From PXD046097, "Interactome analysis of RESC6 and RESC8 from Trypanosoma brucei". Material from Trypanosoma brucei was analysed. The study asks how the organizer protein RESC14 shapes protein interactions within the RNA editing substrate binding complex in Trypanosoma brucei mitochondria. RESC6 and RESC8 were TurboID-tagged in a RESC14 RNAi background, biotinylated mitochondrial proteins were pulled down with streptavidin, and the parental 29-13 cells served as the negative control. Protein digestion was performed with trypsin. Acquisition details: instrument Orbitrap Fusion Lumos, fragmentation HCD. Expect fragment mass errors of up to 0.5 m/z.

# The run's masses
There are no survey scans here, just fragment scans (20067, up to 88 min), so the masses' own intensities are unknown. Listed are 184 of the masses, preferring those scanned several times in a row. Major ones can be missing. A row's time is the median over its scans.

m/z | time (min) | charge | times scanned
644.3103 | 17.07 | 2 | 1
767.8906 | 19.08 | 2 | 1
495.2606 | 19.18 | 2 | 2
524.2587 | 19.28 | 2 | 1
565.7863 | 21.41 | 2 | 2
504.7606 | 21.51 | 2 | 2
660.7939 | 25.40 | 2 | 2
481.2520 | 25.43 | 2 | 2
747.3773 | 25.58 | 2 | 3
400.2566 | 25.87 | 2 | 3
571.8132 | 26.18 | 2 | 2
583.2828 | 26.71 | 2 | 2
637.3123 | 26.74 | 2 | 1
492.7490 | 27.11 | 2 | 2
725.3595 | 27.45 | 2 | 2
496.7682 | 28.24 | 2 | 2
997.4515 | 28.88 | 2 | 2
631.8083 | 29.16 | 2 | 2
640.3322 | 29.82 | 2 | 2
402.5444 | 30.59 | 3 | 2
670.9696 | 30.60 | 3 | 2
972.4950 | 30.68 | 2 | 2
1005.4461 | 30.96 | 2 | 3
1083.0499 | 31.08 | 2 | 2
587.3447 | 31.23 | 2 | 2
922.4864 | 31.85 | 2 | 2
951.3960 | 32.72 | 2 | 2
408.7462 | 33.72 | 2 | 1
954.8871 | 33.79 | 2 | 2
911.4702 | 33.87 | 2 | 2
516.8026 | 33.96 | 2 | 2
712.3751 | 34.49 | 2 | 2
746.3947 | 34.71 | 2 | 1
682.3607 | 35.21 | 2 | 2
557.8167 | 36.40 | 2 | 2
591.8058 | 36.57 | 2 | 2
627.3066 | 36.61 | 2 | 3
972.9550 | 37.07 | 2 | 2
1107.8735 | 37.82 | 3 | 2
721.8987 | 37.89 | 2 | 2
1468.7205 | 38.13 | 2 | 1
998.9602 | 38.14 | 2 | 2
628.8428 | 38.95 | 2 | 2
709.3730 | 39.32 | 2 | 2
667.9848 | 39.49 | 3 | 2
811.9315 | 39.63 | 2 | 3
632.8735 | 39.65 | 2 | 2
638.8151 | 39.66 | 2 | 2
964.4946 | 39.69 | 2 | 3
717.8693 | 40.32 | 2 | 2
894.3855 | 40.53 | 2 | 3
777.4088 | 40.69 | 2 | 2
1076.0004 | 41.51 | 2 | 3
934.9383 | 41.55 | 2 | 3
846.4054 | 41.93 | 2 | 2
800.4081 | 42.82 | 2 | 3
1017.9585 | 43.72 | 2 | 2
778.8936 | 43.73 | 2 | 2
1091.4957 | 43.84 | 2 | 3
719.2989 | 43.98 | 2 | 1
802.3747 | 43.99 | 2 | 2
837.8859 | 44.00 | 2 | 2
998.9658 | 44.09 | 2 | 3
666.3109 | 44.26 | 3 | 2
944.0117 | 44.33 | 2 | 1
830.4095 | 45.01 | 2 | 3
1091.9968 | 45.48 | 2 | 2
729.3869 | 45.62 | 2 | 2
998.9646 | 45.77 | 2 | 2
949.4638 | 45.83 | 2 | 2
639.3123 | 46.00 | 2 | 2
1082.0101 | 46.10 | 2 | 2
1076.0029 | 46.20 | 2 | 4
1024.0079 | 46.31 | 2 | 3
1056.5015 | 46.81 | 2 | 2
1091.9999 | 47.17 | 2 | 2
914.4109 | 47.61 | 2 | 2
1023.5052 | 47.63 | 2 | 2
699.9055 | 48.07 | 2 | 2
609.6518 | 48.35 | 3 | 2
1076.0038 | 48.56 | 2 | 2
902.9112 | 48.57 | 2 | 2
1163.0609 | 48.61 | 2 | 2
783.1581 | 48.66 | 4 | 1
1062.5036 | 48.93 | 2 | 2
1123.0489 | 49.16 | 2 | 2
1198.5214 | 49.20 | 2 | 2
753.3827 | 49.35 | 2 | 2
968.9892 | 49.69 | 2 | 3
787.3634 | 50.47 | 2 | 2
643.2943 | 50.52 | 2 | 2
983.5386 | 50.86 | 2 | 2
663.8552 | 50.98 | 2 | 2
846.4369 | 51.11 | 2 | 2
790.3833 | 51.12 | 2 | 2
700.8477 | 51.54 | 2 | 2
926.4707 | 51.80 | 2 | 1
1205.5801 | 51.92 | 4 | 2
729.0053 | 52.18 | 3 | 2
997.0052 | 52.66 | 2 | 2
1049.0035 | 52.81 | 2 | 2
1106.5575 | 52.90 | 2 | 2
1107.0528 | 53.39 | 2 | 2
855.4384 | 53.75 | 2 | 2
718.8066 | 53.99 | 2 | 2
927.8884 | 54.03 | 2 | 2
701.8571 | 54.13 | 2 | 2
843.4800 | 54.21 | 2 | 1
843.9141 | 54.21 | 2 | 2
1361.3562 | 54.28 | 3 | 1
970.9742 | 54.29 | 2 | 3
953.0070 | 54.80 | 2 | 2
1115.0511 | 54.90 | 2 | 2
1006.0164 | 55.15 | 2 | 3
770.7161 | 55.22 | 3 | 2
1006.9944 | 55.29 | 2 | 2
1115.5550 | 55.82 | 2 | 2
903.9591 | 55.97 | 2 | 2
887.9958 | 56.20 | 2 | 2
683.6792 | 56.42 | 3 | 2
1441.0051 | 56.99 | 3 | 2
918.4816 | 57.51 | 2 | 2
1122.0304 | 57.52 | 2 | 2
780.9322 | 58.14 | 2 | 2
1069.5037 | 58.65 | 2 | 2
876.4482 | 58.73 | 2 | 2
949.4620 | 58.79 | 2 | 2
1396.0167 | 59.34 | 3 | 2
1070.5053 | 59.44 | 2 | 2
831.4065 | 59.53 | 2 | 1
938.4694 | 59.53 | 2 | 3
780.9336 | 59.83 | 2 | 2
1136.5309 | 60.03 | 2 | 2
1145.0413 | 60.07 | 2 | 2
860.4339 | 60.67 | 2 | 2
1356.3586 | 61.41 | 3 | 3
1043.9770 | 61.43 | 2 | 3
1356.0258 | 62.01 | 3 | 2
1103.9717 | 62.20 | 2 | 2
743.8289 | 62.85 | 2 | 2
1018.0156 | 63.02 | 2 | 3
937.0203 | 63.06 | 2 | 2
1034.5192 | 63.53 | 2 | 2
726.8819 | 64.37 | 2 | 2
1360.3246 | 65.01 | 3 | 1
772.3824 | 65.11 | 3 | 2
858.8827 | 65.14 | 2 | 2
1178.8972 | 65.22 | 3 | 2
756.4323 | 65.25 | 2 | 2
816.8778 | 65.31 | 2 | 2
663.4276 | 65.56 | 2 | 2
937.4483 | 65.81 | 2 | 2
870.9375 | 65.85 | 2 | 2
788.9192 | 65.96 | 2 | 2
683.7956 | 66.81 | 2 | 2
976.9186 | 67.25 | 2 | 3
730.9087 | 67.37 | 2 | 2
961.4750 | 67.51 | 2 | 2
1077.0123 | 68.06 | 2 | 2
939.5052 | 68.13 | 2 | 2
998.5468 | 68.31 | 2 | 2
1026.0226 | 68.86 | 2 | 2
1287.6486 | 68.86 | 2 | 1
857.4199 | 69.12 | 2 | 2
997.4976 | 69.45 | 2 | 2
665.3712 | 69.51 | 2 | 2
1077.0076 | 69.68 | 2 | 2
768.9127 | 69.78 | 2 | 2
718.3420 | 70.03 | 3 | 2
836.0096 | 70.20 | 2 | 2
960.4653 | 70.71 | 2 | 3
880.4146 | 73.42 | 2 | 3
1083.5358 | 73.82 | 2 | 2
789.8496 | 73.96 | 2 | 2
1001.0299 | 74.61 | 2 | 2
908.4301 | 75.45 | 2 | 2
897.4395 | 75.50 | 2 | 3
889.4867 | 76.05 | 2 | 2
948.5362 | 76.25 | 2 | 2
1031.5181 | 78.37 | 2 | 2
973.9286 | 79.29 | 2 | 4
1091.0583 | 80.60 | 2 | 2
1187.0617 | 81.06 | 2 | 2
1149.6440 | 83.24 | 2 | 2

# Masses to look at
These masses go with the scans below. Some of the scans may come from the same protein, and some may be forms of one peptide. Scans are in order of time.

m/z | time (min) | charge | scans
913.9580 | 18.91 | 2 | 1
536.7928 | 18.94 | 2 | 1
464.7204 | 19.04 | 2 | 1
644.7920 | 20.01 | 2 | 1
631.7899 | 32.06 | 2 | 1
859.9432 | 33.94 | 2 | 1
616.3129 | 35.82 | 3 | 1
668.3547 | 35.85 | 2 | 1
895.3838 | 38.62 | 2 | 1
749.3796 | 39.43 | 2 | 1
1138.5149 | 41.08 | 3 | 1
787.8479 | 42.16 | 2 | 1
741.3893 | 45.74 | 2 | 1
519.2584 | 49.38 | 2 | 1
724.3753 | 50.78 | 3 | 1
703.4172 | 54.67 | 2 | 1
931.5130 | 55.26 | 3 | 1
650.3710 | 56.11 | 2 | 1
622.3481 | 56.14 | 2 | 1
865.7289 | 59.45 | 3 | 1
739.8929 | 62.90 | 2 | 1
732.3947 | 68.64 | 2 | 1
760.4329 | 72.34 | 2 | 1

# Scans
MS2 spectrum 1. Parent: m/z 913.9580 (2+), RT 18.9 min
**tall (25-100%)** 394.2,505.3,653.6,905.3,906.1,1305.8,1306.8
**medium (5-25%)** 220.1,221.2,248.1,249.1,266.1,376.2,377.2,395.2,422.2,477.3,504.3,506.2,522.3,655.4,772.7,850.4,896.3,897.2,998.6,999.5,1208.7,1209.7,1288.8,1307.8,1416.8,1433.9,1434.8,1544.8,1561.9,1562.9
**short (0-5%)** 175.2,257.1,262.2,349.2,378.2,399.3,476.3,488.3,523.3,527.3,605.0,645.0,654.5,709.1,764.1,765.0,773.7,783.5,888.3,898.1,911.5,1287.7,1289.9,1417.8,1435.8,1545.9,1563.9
Top hit: QHQQPPLSQQQQHSR (very high)
Peaks accounted for:
y(11) 1305.8
y(11) iso1 1306.8
prec-H2O^2 905.3
b(4)-NH3 505.3
b(3) 394.2
y(11)^2 653.6
b(3)-NH3 377.2
b(2)-NH3 249.1
b(2) 266.1
b(4)-H2O 504.3
y(10) 1208.7
b(2)-H2O 248.1
y(12) 1433.9
y(13) 1561.9
y(12) iso1 1434.8
y(11)-NH3 1288.8
y(8) 998.6
b(3)-H2O 376.2
y(13) iso1 1562.9
y(10) iso1 1209.7
b(4) 522.3
b(3) iso1 395.2
b(4)-NH3 iso1 506.2
y(12)-NH3 1416.8
y(5) 655.4
y(8) iso1 999.5
y(13)-NH3 1544.8
y(11)-H2O 1287.7
y(3) 399.3
y(7) 911.5
y(2) 262.2
y(4) 527.3
b(3)-NH3 iso1 378.2
y(13)-NH3 iso1 1545.9
y(11)-NH3 iso1 1289.9
y(6) 783.5
y(12)-NH3 iso1 1417.8
y(10)^2 605.0
y(1) 175.2

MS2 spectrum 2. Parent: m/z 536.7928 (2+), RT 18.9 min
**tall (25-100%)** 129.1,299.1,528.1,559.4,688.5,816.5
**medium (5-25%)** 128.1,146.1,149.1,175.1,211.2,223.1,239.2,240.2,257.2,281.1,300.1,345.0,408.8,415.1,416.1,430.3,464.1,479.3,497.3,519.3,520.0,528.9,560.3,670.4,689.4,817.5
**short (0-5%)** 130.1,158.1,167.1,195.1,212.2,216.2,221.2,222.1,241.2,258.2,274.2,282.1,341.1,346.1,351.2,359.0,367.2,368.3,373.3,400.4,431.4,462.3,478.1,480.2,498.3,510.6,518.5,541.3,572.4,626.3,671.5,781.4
Top hit: QQKEEGVVR (very high)
Peaks accounted for:
prec-H2O^2 528.1
y(6) 688.5
y(7) 816.5
y(5) 559.4
y(4) 430.3
b(2)-NH3 240.2
y(1) 175.1
b(2)-H2O 239.2
y(7) iso1 817.5
y(7)^2 408.8
y(6) iso1 689.4
b(4)-NH3 497.3
y(5) iso1 560.3
y(6)-H2O 670.4
y(2) 274.2
y(4) iso1 431.4
y(5)-H2O 541.3
b(3)-H2O 367.2
b(7)-H2O 781.4
y(3) 373.3
b(5)-NH3 626.3
b(4)-NH3 iso1 498.3
y(1)-NH3 158.1

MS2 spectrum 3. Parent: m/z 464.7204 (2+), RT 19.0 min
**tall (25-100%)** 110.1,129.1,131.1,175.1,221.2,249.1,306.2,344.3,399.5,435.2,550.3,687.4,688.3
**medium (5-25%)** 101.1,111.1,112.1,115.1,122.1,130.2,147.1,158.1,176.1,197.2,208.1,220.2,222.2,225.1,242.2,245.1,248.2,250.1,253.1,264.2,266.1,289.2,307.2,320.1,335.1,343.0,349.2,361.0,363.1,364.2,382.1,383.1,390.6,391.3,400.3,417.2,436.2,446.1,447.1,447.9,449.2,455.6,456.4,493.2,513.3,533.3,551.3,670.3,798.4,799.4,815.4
Top hit: LQHDEMR (very high)
Peaks accounted for:
y(5) 687.4
y(5)^2 344.3
y(4) 550.3
immonium H 110.1
y(2) 306.2
y(3) 435.2
y(1) 175.1
y(5) iso1 688.3
y(4) iso1 551.3
b(2)-NH3 225.1
y(1)-NH3 158.1
y(6) 815.4
b(2) 242.2
prec-H2O^2 455.6
y(3) iso1 436.2
y(3)-H2O 417.2
y(5)-NH3 670.3
y(2)-NH3 289.2
y(4)-NH3 533.3
y(5)-H2O^2 335.1

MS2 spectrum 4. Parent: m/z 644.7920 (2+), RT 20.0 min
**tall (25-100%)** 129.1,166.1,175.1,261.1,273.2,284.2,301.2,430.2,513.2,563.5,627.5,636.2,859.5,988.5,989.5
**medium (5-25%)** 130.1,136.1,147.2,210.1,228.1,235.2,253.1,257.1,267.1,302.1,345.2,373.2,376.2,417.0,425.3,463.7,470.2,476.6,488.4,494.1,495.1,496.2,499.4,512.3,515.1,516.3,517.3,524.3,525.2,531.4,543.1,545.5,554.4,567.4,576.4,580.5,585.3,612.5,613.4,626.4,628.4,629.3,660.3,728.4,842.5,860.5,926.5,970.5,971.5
Top hit: YHEAQFHDNK (very high)
Peaks accounted for:
b(2) 301.2
y(8) 988.5
prec-H2O^2 636.2
y(9)^2 563.5
y(1)-H2O 129.1
b(3) 430.2
a(2) 273.2
y(7) 859.5
y(2) 261.1
y(8) iso1 989.5
y(4) 513.2
y(3) 376.2
y(1) 147.2
y(8)-NH3 971.5
y(8)-H2O 970.5
y(5) 660.3
y(7) iso1 860.5
y(7)-NH3 842.5

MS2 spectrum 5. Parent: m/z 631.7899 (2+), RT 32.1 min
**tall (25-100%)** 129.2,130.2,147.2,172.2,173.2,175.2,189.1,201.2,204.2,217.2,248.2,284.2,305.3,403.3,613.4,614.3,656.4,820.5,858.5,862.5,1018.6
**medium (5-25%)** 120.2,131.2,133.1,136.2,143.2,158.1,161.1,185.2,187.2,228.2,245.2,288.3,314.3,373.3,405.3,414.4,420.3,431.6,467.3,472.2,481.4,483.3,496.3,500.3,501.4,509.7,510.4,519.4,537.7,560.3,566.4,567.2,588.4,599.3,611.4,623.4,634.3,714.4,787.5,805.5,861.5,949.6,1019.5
Top hit: MLC(cam)AMHVDTGK (very high)
Peaks accounted for:
a(2) 217.2
y(1)-H2O 129.2
y(9) 1018.6
y(1) 147.2
y(8) 858.5
y(3) 305.3
y(6) 656.4
y(2) 204.2
y(7) 787.5
y(4) 420.3
y(5) 519.4
y(9) iso1 1019.5
b(2) 245.2
b(3) 405.3
y(2)-NH3 187.2
y(3)-NH3 288.3
y(10)^2 566.4

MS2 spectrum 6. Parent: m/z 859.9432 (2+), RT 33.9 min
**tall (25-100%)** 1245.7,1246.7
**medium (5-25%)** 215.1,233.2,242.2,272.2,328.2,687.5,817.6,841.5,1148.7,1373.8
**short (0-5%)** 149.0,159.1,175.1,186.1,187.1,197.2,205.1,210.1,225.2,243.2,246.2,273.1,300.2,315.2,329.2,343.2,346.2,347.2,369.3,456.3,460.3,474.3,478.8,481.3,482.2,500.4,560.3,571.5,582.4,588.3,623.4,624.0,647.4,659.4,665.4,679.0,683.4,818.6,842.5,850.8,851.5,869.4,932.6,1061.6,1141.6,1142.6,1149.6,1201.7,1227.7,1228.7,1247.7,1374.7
Top hit: MTLKPSEDTQQLTAR (very high)
Peaks accounted for:
y(11) 1245.7
y(11) iso1 1246.7
b(2)-H2O 215.1
b(3)-H2O 328.2
y(12)^2 687.5
y(7) 817.6
b(2) 233.2
y(12) 1373.8
y(10) 1148.7
y(11)^2 623.4
y(8) 932.6
y(11)-H2O 1227.7
a(2) 205.1
y(1) 175.1
y(7) iso1 818.6
y(10) iso1 1149.6
y(2) 246.2
b(3) 346.2
y(9) 1061.6
y(12) iso1 1374.7

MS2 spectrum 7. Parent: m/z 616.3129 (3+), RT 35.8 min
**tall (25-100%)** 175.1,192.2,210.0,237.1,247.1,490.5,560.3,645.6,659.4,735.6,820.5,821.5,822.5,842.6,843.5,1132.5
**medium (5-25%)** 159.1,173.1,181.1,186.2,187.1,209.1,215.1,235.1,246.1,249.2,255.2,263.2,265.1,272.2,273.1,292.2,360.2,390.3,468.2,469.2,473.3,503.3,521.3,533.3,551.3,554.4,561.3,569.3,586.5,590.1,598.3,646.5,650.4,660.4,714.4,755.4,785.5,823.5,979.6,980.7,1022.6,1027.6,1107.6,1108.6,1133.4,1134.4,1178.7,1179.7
Top hit: YTLYQAGAHGAQLSNPR (very high)
Peaks accounted for:
y(16)^2 or y(8) 842.6
y(9)^2 490.5
b(2)-H2O 247.1
y(14)^2 735.6
a(2) or y(4)^2 237.1
y(1) 175.1
y(12)^2 590.1
y(9) 979.6
y(2) 272.2
b(9)^2 503.3
y(12) 1178.7
y(11) 1107.6
y(11)^2 554.4
b(2) 265.1
y(5) 586.5
y(4) 473.3
y(9) iso1 980.7
y(12) iso1 1179.7
y(2)-NH3 255.2
y(11) iso1 1108.6
y(7) 785.5
y(6) 714.4
b(3)-H2O 360.2
y(5)-NH3 569.3

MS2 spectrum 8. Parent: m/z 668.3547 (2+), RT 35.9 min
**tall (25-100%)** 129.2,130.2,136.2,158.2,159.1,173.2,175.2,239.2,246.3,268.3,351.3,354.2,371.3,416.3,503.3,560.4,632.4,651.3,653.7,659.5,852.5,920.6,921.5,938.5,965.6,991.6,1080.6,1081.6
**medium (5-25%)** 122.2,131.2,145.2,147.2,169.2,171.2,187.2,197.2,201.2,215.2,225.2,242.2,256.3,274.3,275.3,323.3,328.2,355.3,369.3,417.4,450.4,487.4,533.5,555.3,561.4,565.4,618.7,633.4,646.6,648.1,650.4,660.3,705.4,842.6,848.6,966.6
Top hit: VRDLGYTDALGR (very high)
Peaks accounted for:
y(4) 416.3
b(8) 920.6
y(1) 175.2
prec-H2O^2 659.5
b(8) iso1 921.5
y(10) 1080.6
b(2)-NH3 239.2
y(1)-NH3 158.2
immonium Y 136.2
y(8) 852.5
b(3) 371.3
y(9) 965.6
b(3)-NH3 354.2
b(9) 991.6
y(6) 632.4
y(10) iso1 1081.6
y(4) iso1 417.4
b(2) 256.3
y(2)-NH3 215.2
y(9) iso1 966.6

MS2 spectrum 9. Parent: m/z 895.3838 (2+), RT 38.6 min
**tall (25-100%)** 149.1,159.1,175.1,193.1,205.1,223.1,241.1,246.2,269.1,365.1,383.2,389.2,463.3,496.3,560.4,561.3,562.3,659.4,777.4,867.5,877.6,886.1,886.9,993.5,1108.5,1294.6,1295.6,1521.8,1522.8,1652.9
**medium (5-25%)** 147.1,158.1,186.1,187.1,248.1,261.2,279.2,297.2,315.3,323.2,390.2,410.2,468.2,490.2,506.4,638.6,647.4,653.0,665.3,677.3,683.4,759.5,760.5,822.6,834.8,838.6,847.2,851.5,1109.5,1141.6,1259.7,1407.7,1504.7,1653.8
Top hit: HMNLWDTDTDASNNR (very high)
Peaks accounted for:
b(2) 269.1
y(5) 561.3
y(13) 1521.8
y(11) 1294.6
y(10) 1108.5
y(7) 777.4
prec-H2O^2 886.1
b(3)-H2O 365.1
y(9) 993.5
y(13) iso1 1522.8
b(4) 496.3
b(3) 383.2
a(2) 241.1
y(1) 175.1
y(14) 1652.9
y(11) iso1 1295.6
y(7)^2 389.2
y(6)-NH3 659.4
immonium W 159.1
y(5) iso1 562.3
y(12) 1407.7
y(10) iso1 1109.5
a(4) 468.2
y(4) 490.2
b(5)-NH3 665.3
y(1)-NH3 158.1
y(14) iso1 1653.8
y(13)-NH3 1504.7

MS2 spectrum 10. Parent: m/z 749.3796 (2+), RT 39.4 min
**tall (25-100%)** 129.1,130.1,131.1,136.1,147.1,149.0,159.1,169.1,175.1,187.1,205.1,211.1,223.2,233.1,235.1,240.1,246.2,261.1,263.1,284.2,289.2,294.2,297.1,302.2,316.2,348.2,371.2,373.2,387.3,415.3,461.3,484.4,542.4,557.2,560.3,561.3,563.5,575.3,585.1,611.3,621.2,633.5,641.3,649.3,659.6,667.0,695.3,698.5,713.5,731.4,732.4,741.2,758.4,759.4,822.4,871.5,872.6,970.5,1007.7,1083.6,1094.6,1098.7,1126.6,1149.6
Top hit: VSDLIVIHC(cam)GDNR (very high)
Peaks accounted for:
y(1) 175.1
y(8) 970.5
b(3) 302.2
y(6) 758.4
y(7) 871.5
a(2) 159.1
y(2) 289.2
y(5) 621.2
b(2) 187.1
y(9) 1083.6
y(6) iso1 759.4
b(4) 415.3
b(10) 1094.6
b(2)-H2O 169.1
b(3)-H2O 284.2
y(7) iso1 872.6
y(4) 461.3
y(9)^2 542.4

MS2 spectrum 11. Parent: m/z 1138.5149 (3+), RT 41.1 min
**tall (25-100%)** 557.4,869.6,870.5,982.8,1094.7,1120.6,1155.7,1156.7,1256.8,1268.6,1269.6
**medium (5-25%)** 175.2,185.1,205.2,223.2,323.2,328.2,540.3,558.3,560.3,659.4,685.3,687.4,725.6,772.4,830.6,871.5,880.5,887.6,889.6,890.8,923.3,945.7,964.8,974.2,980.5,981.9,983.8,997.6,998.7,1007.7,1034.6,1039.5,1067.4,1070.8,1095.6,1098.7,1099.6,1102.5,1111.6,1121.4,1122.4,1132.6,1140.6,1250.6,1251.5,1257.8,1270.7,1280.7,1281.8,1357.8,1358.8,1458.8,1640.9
Top hit: AYDAYSTHETEPETTEETTTGTQPSQPWVR as its M+1 isotope (high)
Peaks accounted for:
y(7) 869.6
y(4) 557.4
y(7) iso1 870.5
y(10) 1155.7
b(11) 1268.6
b(20)-H2O^2 1120.6
b(11) iso1 1269.6
y(10) iso1 1156.7
y(11) 1256.8
y(4) iso1 558.3
y(9) 1098.7
y(8) 997.6
y(1) 175.2
y(11) iso1 1257.8
y(12) 1357.8
y(8) iso1 998.7
y(13) 1458.8
y(12) iso1 1358.8
y(5) 685.3
y(8)-NH3 980.5
b(11)-H2O 1250.6
y(4)-NH3 540.3
y(9) iso1 1099.6
b(11)-H2O iso1 1251.5
b(7) 772.4
prec-H2O^3 1132.6

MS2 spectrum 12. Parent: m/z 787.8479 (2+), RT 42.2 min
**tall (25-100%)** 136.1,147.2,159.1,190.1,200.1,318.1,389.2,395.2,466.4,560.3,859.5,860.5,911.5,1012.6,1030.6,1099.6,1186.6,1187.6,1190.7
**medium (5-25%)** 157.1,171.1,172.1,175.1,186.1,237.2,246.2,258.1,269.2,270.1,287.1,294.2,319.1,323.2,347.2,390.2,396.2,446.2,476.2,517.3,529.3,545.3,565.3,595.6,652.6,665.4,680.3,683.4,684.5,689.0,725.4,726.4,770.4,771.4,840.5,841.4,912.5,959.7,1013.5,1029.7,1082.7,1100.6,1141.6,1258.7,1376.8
Top hit: (ac)-M(ox)QASSTADC(cam)VATFK (very high)
Peaks accounted for:
b(1) 190.1
b(2) 318.1
y(11) 1186.6
b(3) 389.2
y(4) 466.4
y(3) 395.2
y(11) iso1 1187.6
y(8) 911.5
y(1) 147.2
y(10) 1099.6
y(9) 1012.6
b(4) 476.2
y(9) iso1 1013.5
y(6) 725.4
y(7) 840.5
y(2) 294.2
y(8) iso1 912.5
b(5)-H2O 545.3
y(10) iso1 1100.6
y(5) 565.3
y(3) iso1 396.2
b(3) iso1 390.2

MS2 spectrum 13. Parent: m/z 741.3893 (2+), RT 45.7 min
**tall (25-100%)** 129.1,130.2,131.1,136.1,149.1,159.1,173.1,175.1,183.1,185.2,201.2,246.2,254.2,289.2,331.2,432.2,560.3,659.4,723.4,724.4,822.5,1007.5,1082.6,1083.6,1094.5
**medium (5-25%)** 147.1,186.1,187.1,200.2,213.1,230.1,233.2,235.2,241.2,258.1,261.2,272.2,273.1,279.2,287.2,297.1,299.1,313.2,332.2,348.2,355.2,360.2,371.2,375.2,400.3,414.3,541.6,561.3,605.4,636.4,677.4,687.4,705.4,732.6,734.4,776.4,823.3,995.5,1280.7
Top hit: LSAQPYVSGFTPSK (very high)
Peaks accounted for:
y(10) 1082.6
y(7) 723.4
immonium Y 136.1
y(8) 822.5
y(3) 331.2
y(10) iso1 1083.6
b(2) 201.2
y(1)-H2O 129.1
b(3)-H2O 254.2
b(2)-H2O 183.1
y(4) 432.2
y(7) iso1 724.4
a(2) 173.1
y(1) 147.1
b(3) 272.2
y(6) 636.4
b(4) 400.3
prec-H2O^2 732.6
y(3)-H2O 313.2
y(7)-H2O 705.4
y(8) iso1 823.3
y(4)-H2O 414.3

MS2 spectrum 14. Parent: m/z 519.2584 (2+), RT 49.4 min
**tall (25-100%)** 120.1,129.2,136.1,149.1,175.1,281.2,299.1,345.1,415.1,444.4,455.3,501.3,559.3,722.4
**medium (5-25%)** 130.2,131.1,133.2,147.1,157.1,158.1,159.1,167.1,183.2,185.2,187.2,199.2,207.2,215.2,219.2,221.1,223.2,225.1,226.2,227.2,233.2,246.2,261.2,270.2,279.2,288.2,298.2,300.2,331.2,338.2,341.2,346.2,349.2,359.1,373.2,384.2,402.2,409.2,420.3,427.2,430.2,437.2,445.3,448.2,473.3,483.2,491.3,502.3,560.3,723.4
Top hit: EWYDVVAR (very high)
Peaks accounted for:
y(3) 345.1
immonium Y 136.1
y(1) 175.1
y(6) 722.4
y(5) 559.3
y(4) 444.4
immonium W 159.1
y(1)-H2O 157.1
a(2) 288.2
y(2) 246.2
b(2)-H2O 298.2
y(6) iso1 723.4
y(5) iso1 560.3

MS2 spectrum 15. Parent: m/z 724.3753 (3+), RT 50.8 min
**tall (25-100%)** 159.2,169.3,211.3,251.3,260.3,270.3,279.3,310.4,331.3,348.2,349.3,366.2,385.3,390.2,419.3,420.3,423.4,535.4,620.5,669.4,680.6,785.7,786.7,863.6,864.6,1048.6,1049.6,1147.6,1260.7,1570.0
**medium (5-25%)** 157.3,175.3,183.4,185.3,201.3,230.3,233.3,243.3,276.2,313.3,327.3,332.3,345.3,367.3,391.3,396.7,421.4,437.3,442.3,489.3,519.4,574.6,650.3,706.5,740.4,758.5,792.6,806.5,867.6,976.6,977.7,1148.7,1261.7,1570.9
Top hit: VC(cam)DNIPIVLVGNKVDC(cam)AER (very high)
Peaks accounted for:
y(14)^2 785.7
y(9) 1048.6
y(9) iso1 1049.6
y(10) 1147.6
y(12)^2 680.6
y(11) 1260.7
b(2) 260.3
y(4) 535.4
y(14) 1570.0
y(10) iso1 1148.7
y(1) 175.3
b(4) 489.3
y(14) iso1 1570.9
y(10)^2 574.6
y(11) iso1 1261.7
y(1)-H2O 157.3
y(5) 650.3

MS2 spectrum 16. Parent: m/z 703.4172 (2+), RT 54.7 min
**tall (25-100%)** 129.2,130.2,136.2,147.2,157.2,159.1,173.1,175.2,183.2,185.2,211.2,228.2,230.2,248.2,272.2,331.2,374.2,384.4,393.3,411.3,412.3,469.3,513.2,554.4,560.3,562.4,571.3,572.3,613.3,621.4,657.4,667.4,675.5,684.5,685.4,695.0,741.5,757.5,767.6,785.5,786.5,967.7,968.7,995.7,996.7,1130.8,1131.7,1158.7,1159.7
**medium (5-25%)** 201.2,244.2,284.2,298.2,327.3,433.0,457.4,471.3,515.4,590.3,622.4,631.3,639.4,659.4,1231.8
Top hit: RGLPFITPLYTK (very high)
Peaks accounted for:
immonium Y 136.2
b(9) 995.7
b(7) 785.5
y(1) 147.2
y(2) 248.2
a(1) 129.2
y(3) 411.3
y(5) 621.4
b(10) 1158.7
b(9) iso1 996.7
b(5) 571.3
b(6) 684.5
b(7) iso1 786.5
b(10) iso1 1159.7
b(5)-NH3 554.4
b(3) 327.3
y(5) iso1 622.4
y(11)-H2O or a(11) 1231.8

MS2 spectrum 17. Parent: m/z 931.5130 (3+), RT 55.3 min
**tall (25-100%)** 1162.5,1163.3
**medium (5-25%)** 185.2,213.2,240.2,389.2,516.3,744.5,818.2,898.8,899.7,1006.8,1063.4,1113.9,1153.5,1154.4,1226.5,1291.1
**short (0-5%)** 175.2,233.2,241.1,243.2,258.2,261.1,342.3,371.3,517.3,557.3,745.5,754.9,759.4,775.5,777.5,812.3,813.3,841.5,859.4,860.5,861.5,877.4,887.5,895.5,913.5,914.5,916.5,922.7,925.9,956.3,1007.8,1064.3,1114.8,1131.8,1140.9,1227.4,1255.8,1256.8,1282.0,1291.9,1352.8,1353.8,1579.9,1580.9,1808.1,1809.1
Top hit: VLEKPTLTDGTERPLLIGDLDNLNR (very high)
Peaks accounted for:
y(21)^2 1162.5
y(16)^2 or y(24)^3 898.8
a(2) 185.2
b(2) 213.2
y(22)^3 818.2
y(18)^2 1006.8
y(23)^2 1291.1
y(21)-H2O^2 or y(21)-NH3^2 1153.5
y(4) 516.3
y(20)^2 1113.9
y(22)^2 1226.5
y(19)^2 1063.4
y(6) 744.5
y(17)^2 956.3
y(21)^3 775.5
b(3) 342.3
y(1) 175.2
y(12) 1352.8
y(7) 859.4
y(4) iso1 517.3
y(6) iso1 745.5
prec-H2O^3 925.9
y(8) 916.5
y(13)^2 754.9
y(12) iso1 1353.8
y(11) 1255.8

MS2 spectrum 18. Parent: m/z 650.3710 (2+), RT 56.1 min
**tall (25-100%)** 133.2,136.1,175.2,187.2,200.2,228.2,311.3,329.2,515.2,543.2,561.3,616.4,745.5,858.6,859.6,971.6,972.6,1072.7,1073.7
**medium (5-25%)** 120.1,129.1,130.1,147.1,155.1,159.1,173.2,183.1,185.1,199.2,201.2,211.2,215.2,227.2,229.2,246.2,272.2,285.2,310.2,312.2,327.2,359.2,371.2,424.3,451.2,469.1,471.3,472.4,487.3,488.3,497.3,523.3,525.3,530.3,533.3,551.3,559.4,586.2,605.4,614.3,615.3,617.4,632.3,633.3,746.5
Top hit: NLTLLEQELAR (very high)
Peaks accounted for:
y(9) 1072.7
a(2) 200.2
y(7) 858.6
y(6) 745.5
y(8) 971.6
b(3)-H2O 311.3
b(2) 228.2
y(9) iso1 1073.7
y(1) 175.2
y(7) iso1 859.6
y(5) 616.4
y(8) iso1 972.6
b(3) 329.2
y(3) 359.2
b(4)-H2O 424.3
y(2) 246.2
y(4) 488.3
y(6) iso1 746.5
b(2)-NH3 211.2
y(5) iso1 617.4

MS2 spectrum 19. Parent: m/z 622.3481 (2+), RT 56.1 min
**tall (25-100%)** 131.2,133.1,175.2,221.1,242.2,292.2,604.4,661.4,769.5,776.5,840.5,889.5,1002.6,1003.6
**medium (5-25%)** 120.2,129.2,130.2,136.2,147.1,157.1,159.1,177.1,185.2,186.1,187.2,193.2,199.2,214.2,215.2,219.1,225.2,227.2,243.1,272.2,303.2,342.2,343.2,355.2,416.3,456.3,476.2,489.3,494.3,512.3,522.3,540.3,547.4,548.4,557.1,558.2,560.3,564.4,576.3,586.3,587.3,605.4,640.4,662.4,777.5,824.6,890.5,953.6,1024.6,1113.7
Top hit: IQLLDNMLQR (very high)
Peaks accounted for:
y(8) 1002.6
b(2) 242.2
y(7) 889.5
y(8) iso1 1003.6
y(5) 661.4
y(6) 776.5
y(1) 175.2
b(2)-NH3 225.2
y(7) iso1 890.5
b(3) 355.2
y(9)-NH3 1113.7
y(5) iso1 662.4
y(6) iso1 777.5
y(1)-H2O 157.1
a(2) 214.2
y(2) 303.2
y(3) 416.3
y(4) 547.4

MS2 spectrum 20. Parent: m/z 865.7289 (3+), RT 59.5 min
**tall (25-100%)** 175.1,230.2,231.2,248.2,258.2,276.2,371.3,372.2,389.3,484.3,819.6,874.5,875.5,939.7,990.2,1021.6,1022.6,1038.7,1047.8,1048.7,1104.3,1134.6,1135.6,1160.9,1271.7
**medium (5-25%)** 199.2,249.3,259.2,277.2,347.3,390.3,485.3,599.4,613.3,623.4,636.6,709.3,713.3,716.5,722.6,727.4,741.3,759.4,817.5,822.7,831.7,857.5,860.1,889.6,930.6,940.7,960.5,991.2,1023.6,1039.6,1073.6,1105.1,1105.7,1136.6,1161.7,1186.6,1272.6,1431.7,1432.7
Top hit: QFLIDTTDETC(cam)HLFGGFEHGDR (very high)
Peaks accounted for:
y(9) 1021.6
y(18)^2 1047.8
y(8) 874.5
a(2) 248.2
y(9) iso1 1022.6
y(17)^2 990.2
y(4) 484.3
y(10) 1134.6
y(19)^2 1104.3
b(3) 389.3
y(20)^2 1160.9
b(2) 276.2
b(2)-H2O 258.2
b(3)-NH3 372.2
y(1) 175.1
y(8) iso1 875.5
y(10) iso1 1135.6
b(7) 819.6
y(11) 1271.7
b(3)-H2O 371.3
y(16)^2 939.7
y(18)-H2O^2 1038.7
prec-H2O^3 860.1
b(12)-H2O^2 722.6
y(11) iso1 1272.6
y(3) 347.3
y(14)^2 831.7
y(7) 817.5
y(14)-H2O^2 822.7
y(11)^2 636.6
y(12)^2 716.5
y(12) 1431.7
y(8)-NH3 857.5
b(3) iso1 390.3
b(5)-H2O 599.4
y(5) 613.3
y(12) iso1 1432.7
y(16)-H2O^2 930.6

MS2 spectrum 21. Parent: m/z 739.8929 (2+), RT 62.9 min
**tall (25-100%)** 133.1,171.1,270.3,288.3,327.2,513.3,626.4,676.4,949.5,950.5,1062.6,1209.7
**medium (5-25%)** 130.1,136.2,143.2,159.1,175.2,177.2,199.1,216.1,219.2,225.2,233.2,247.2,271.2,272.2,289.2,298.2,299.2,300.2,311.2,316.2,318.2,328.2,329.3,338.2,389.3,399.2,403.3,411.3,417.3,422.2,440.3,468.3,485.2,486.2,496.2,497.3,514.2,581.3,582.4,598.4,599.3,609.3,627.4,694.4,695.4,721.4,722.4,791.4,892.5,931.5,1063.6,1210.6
Top hit: GIVFLGTDC(cam)IDIR (very high)
Peaks accounted for:
y(8) 949.5
y(2) 288.3
b(3) 270.3
y(9) 1062.6
y(8) iso1 950.5
y(10) 1209.7
b(2) 171.1
y(5) 676.4
a(2) 143.2
y(1) 175.2
y(9) iso1 1063.6
y(10) iso1 1210.6
y(7) 892.5
b(4) 417.3
a(4) 389.3
y(3) 403.3
y(6) 791.4
b(4)-H2O 399.2
y(8)-H2O 931.5

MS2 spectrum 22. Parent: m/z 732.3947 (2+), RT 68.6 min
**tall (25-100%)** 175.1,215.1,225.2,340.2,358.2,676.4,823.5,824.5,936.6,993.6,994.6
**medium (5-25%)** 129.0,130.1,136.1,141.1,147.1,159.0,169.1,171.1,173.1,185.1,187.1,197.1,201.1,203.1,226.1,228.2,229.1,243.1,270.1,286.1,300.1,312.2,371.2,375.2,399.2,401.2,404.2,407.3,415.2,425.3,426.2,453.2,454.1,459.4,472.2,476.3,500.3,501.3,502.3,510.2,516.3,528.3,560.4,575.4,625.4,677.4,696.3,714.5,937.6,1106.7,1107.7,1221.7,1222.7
Top hit: ELDLGIFTVTAER (very high)
Peaks accounted for:
y(7) 823.5
y(9) 993.6
a(2) 215.1
y(9) iso1 994.6
b(3)-H2O 340.2
y(7) iso1 824.5
y(6) 676.4
b(2)-H2O 225.2
y(1) 175.1
y(8) 936.6
b(3) 358.2
y(11) 1221.7
y(10) 1106.7
y(11) iso1 1222.7
y(4) 476.3
y(5) 575.4
b(4)-H2O 453.2
y(3) 375.2
b(5) 528.3
y(2)-H2O 286.1
y(8) iso1 937.6
b(2) 243.1
y(10) iso1 1107.7
y(6) iso1 677.4
a(5) 500.3
y(4)-NH3 459.4

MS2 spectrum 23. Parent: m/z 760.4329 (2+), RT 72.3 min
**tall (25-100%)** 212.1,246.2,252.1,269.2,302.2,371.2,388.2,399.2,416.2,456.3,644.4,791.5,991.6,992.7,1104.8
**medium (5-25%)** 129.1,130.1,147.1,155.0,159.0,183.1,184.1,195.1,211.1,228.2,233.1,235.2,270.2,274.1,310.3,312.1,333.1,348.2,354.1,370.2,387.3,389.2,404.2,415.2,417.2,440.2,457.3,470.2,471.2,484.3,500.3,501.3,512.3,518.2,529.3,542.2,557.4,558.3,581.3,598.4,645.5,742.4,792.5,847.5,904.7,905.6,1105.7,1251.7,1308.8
Top hit: NPGFISIFSTPIVK (very high)
Peaks accounted for:
y(4) 456.3
y(9) 991.6
b(2) 212.1
y(7) 791.5
b(3) 269.2
b(4)-NH3 399.2
y(10) 1104.8
y(9) iso1 992.7
y(6) 644.4
b(3)-NH3 252.1
b(4) 416.2
a(4) 388.2
y(2) 246.2
y(1) 147.1
y(4) iso1 457.3
y(8) 904.7
b(2)-NH3 195.1
y(1)-NH3 130.1
y(5) 557.4
y(10) iso1 1105.7
a(2) 184.1
y(1)-H2O 129.1
y(12) 1308.8
b(5)-NH3 512.3
y(7) iso1 792.5
b(5) 529.3
y(2)-H2O 228.2
y(11) 1251.7
y(8) iso1 905.6
y(6) iso1 645.5

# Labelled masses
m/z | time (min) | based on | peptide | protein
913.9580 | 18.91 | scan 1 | QHQQPPLSQQQQHSR | Tb08.5H5.480
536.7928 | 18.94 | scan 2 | QQKEEGVVR | Tb08.5H5.480
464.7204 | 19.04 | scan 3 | LQHDEMR | Tb08.5H5.480
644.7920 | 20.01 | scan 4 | YHEAQFHDNK | Phosphoglycerate kinase A (P08892)
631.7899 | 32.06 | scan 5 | MLC(cam)AMHVDTGK | Tb08.5H5.480
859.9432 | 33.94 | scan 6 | MTLKPSEDTQQLTAR | Tb08.11J15.140
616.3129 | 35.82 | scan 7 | YTLYQAGAHGAQLSNPR | Tb08.5H5.480
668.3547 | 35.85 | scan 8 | VRDLGYTDALGR | Tb08.5H5.480
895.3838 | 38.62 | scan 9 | HMNLWDTDTDASNNR | Tb08.5H5.480
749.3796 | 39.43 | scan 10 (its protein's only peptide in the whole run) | VSDLIVIHC(cam)GDNR | SAM-dependent methyltransferase TRM5/TYW2-type domain-containing protein (Q38BT8) (rests on one peptide)
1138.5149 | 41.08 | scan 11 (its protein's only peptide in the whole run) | AYDAYSTHETEPETTEETTTGTQPSQPWVR as its M+1 isotope | PIF5 (rests on one peptide)
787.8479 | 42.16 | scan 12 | (ac)-M(ox)QASSTADC(cam)VATFK | Tb03.27F10.90
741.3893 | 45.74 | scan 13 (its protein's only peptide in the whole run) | LSAQPYVSGFTPSK | Translation elongation factor 1-beta, putative (Q38B20) (rests on one peptide)
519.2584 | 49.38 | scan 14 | EWYDVVAR | Tb08.5H5.480
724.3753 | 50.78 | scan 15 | VC(cam)DNIPIVLVGNKVDC(cam)AER | Tb03.27F10.90
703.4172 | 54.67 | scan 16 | RGLPFITPLYTK | Tb08.5H5.480
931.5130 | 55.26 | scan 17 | VLEKPTLTDGTERPLLIGDLDNLNR | J domain-containing protein (Q385T3)
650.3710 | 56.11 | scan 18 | NLTLLEQELAR | TOP2
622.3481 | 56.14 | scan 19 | IQLLDNMLQR | Phosphoglycerate kinase A (P08892)
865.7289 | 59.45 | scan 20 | QFLIDTTDETC(cam)HLFGGFEHGDR | Tb08.5H5.480
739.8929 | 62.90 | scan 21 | GIVFLGTDC(cam)IDIR | Tb08.5H5.480
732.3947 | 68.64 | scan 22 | ELDLGIFTVTAER | J domain-containing protein (Q385T3)
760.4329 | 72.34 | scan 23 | NPGFISIFSTPIVK | TOP2

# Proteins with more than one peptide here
- Scans 1, 2, 3, 5, 7, 8, 9, 14, 16, 20 and 21: 11 peptides of Uncharacterized protein (Tb08.5H5.480, Q57UJ2). These scans cover residues 47-53, 77-103, 166-182, 329-336, 457-465, 626-647, 695-705, 710-722, 1057-1068 and 1721-1735 of its 1788 residues.
- Scans 4 and 19: 2 peptides of Phosphoglycerate kinase A (P08892). These scans cover residues 91-100 and 313-322 of its 508 residues.
- Scans 12 and 15: 2 peptides of GTP-binding nuclear protein (Tb03.27F10.90, Q57WZ3). These scans cover residues 1-14 and 113-131 of its 217 residues.
- Scans 17 and 22: 2 peptides of J domain-containing protein (Tb11.02.2460, Q385T3). These scans cover residues 204-228 and 416-428 of its 443 residues.
- Scans 18 and 23: 2 peptides of DNA topoisomerase 2 (TOP2, P12531). These scans cover residues 542-555 and 999-1009 of its 1221 residues.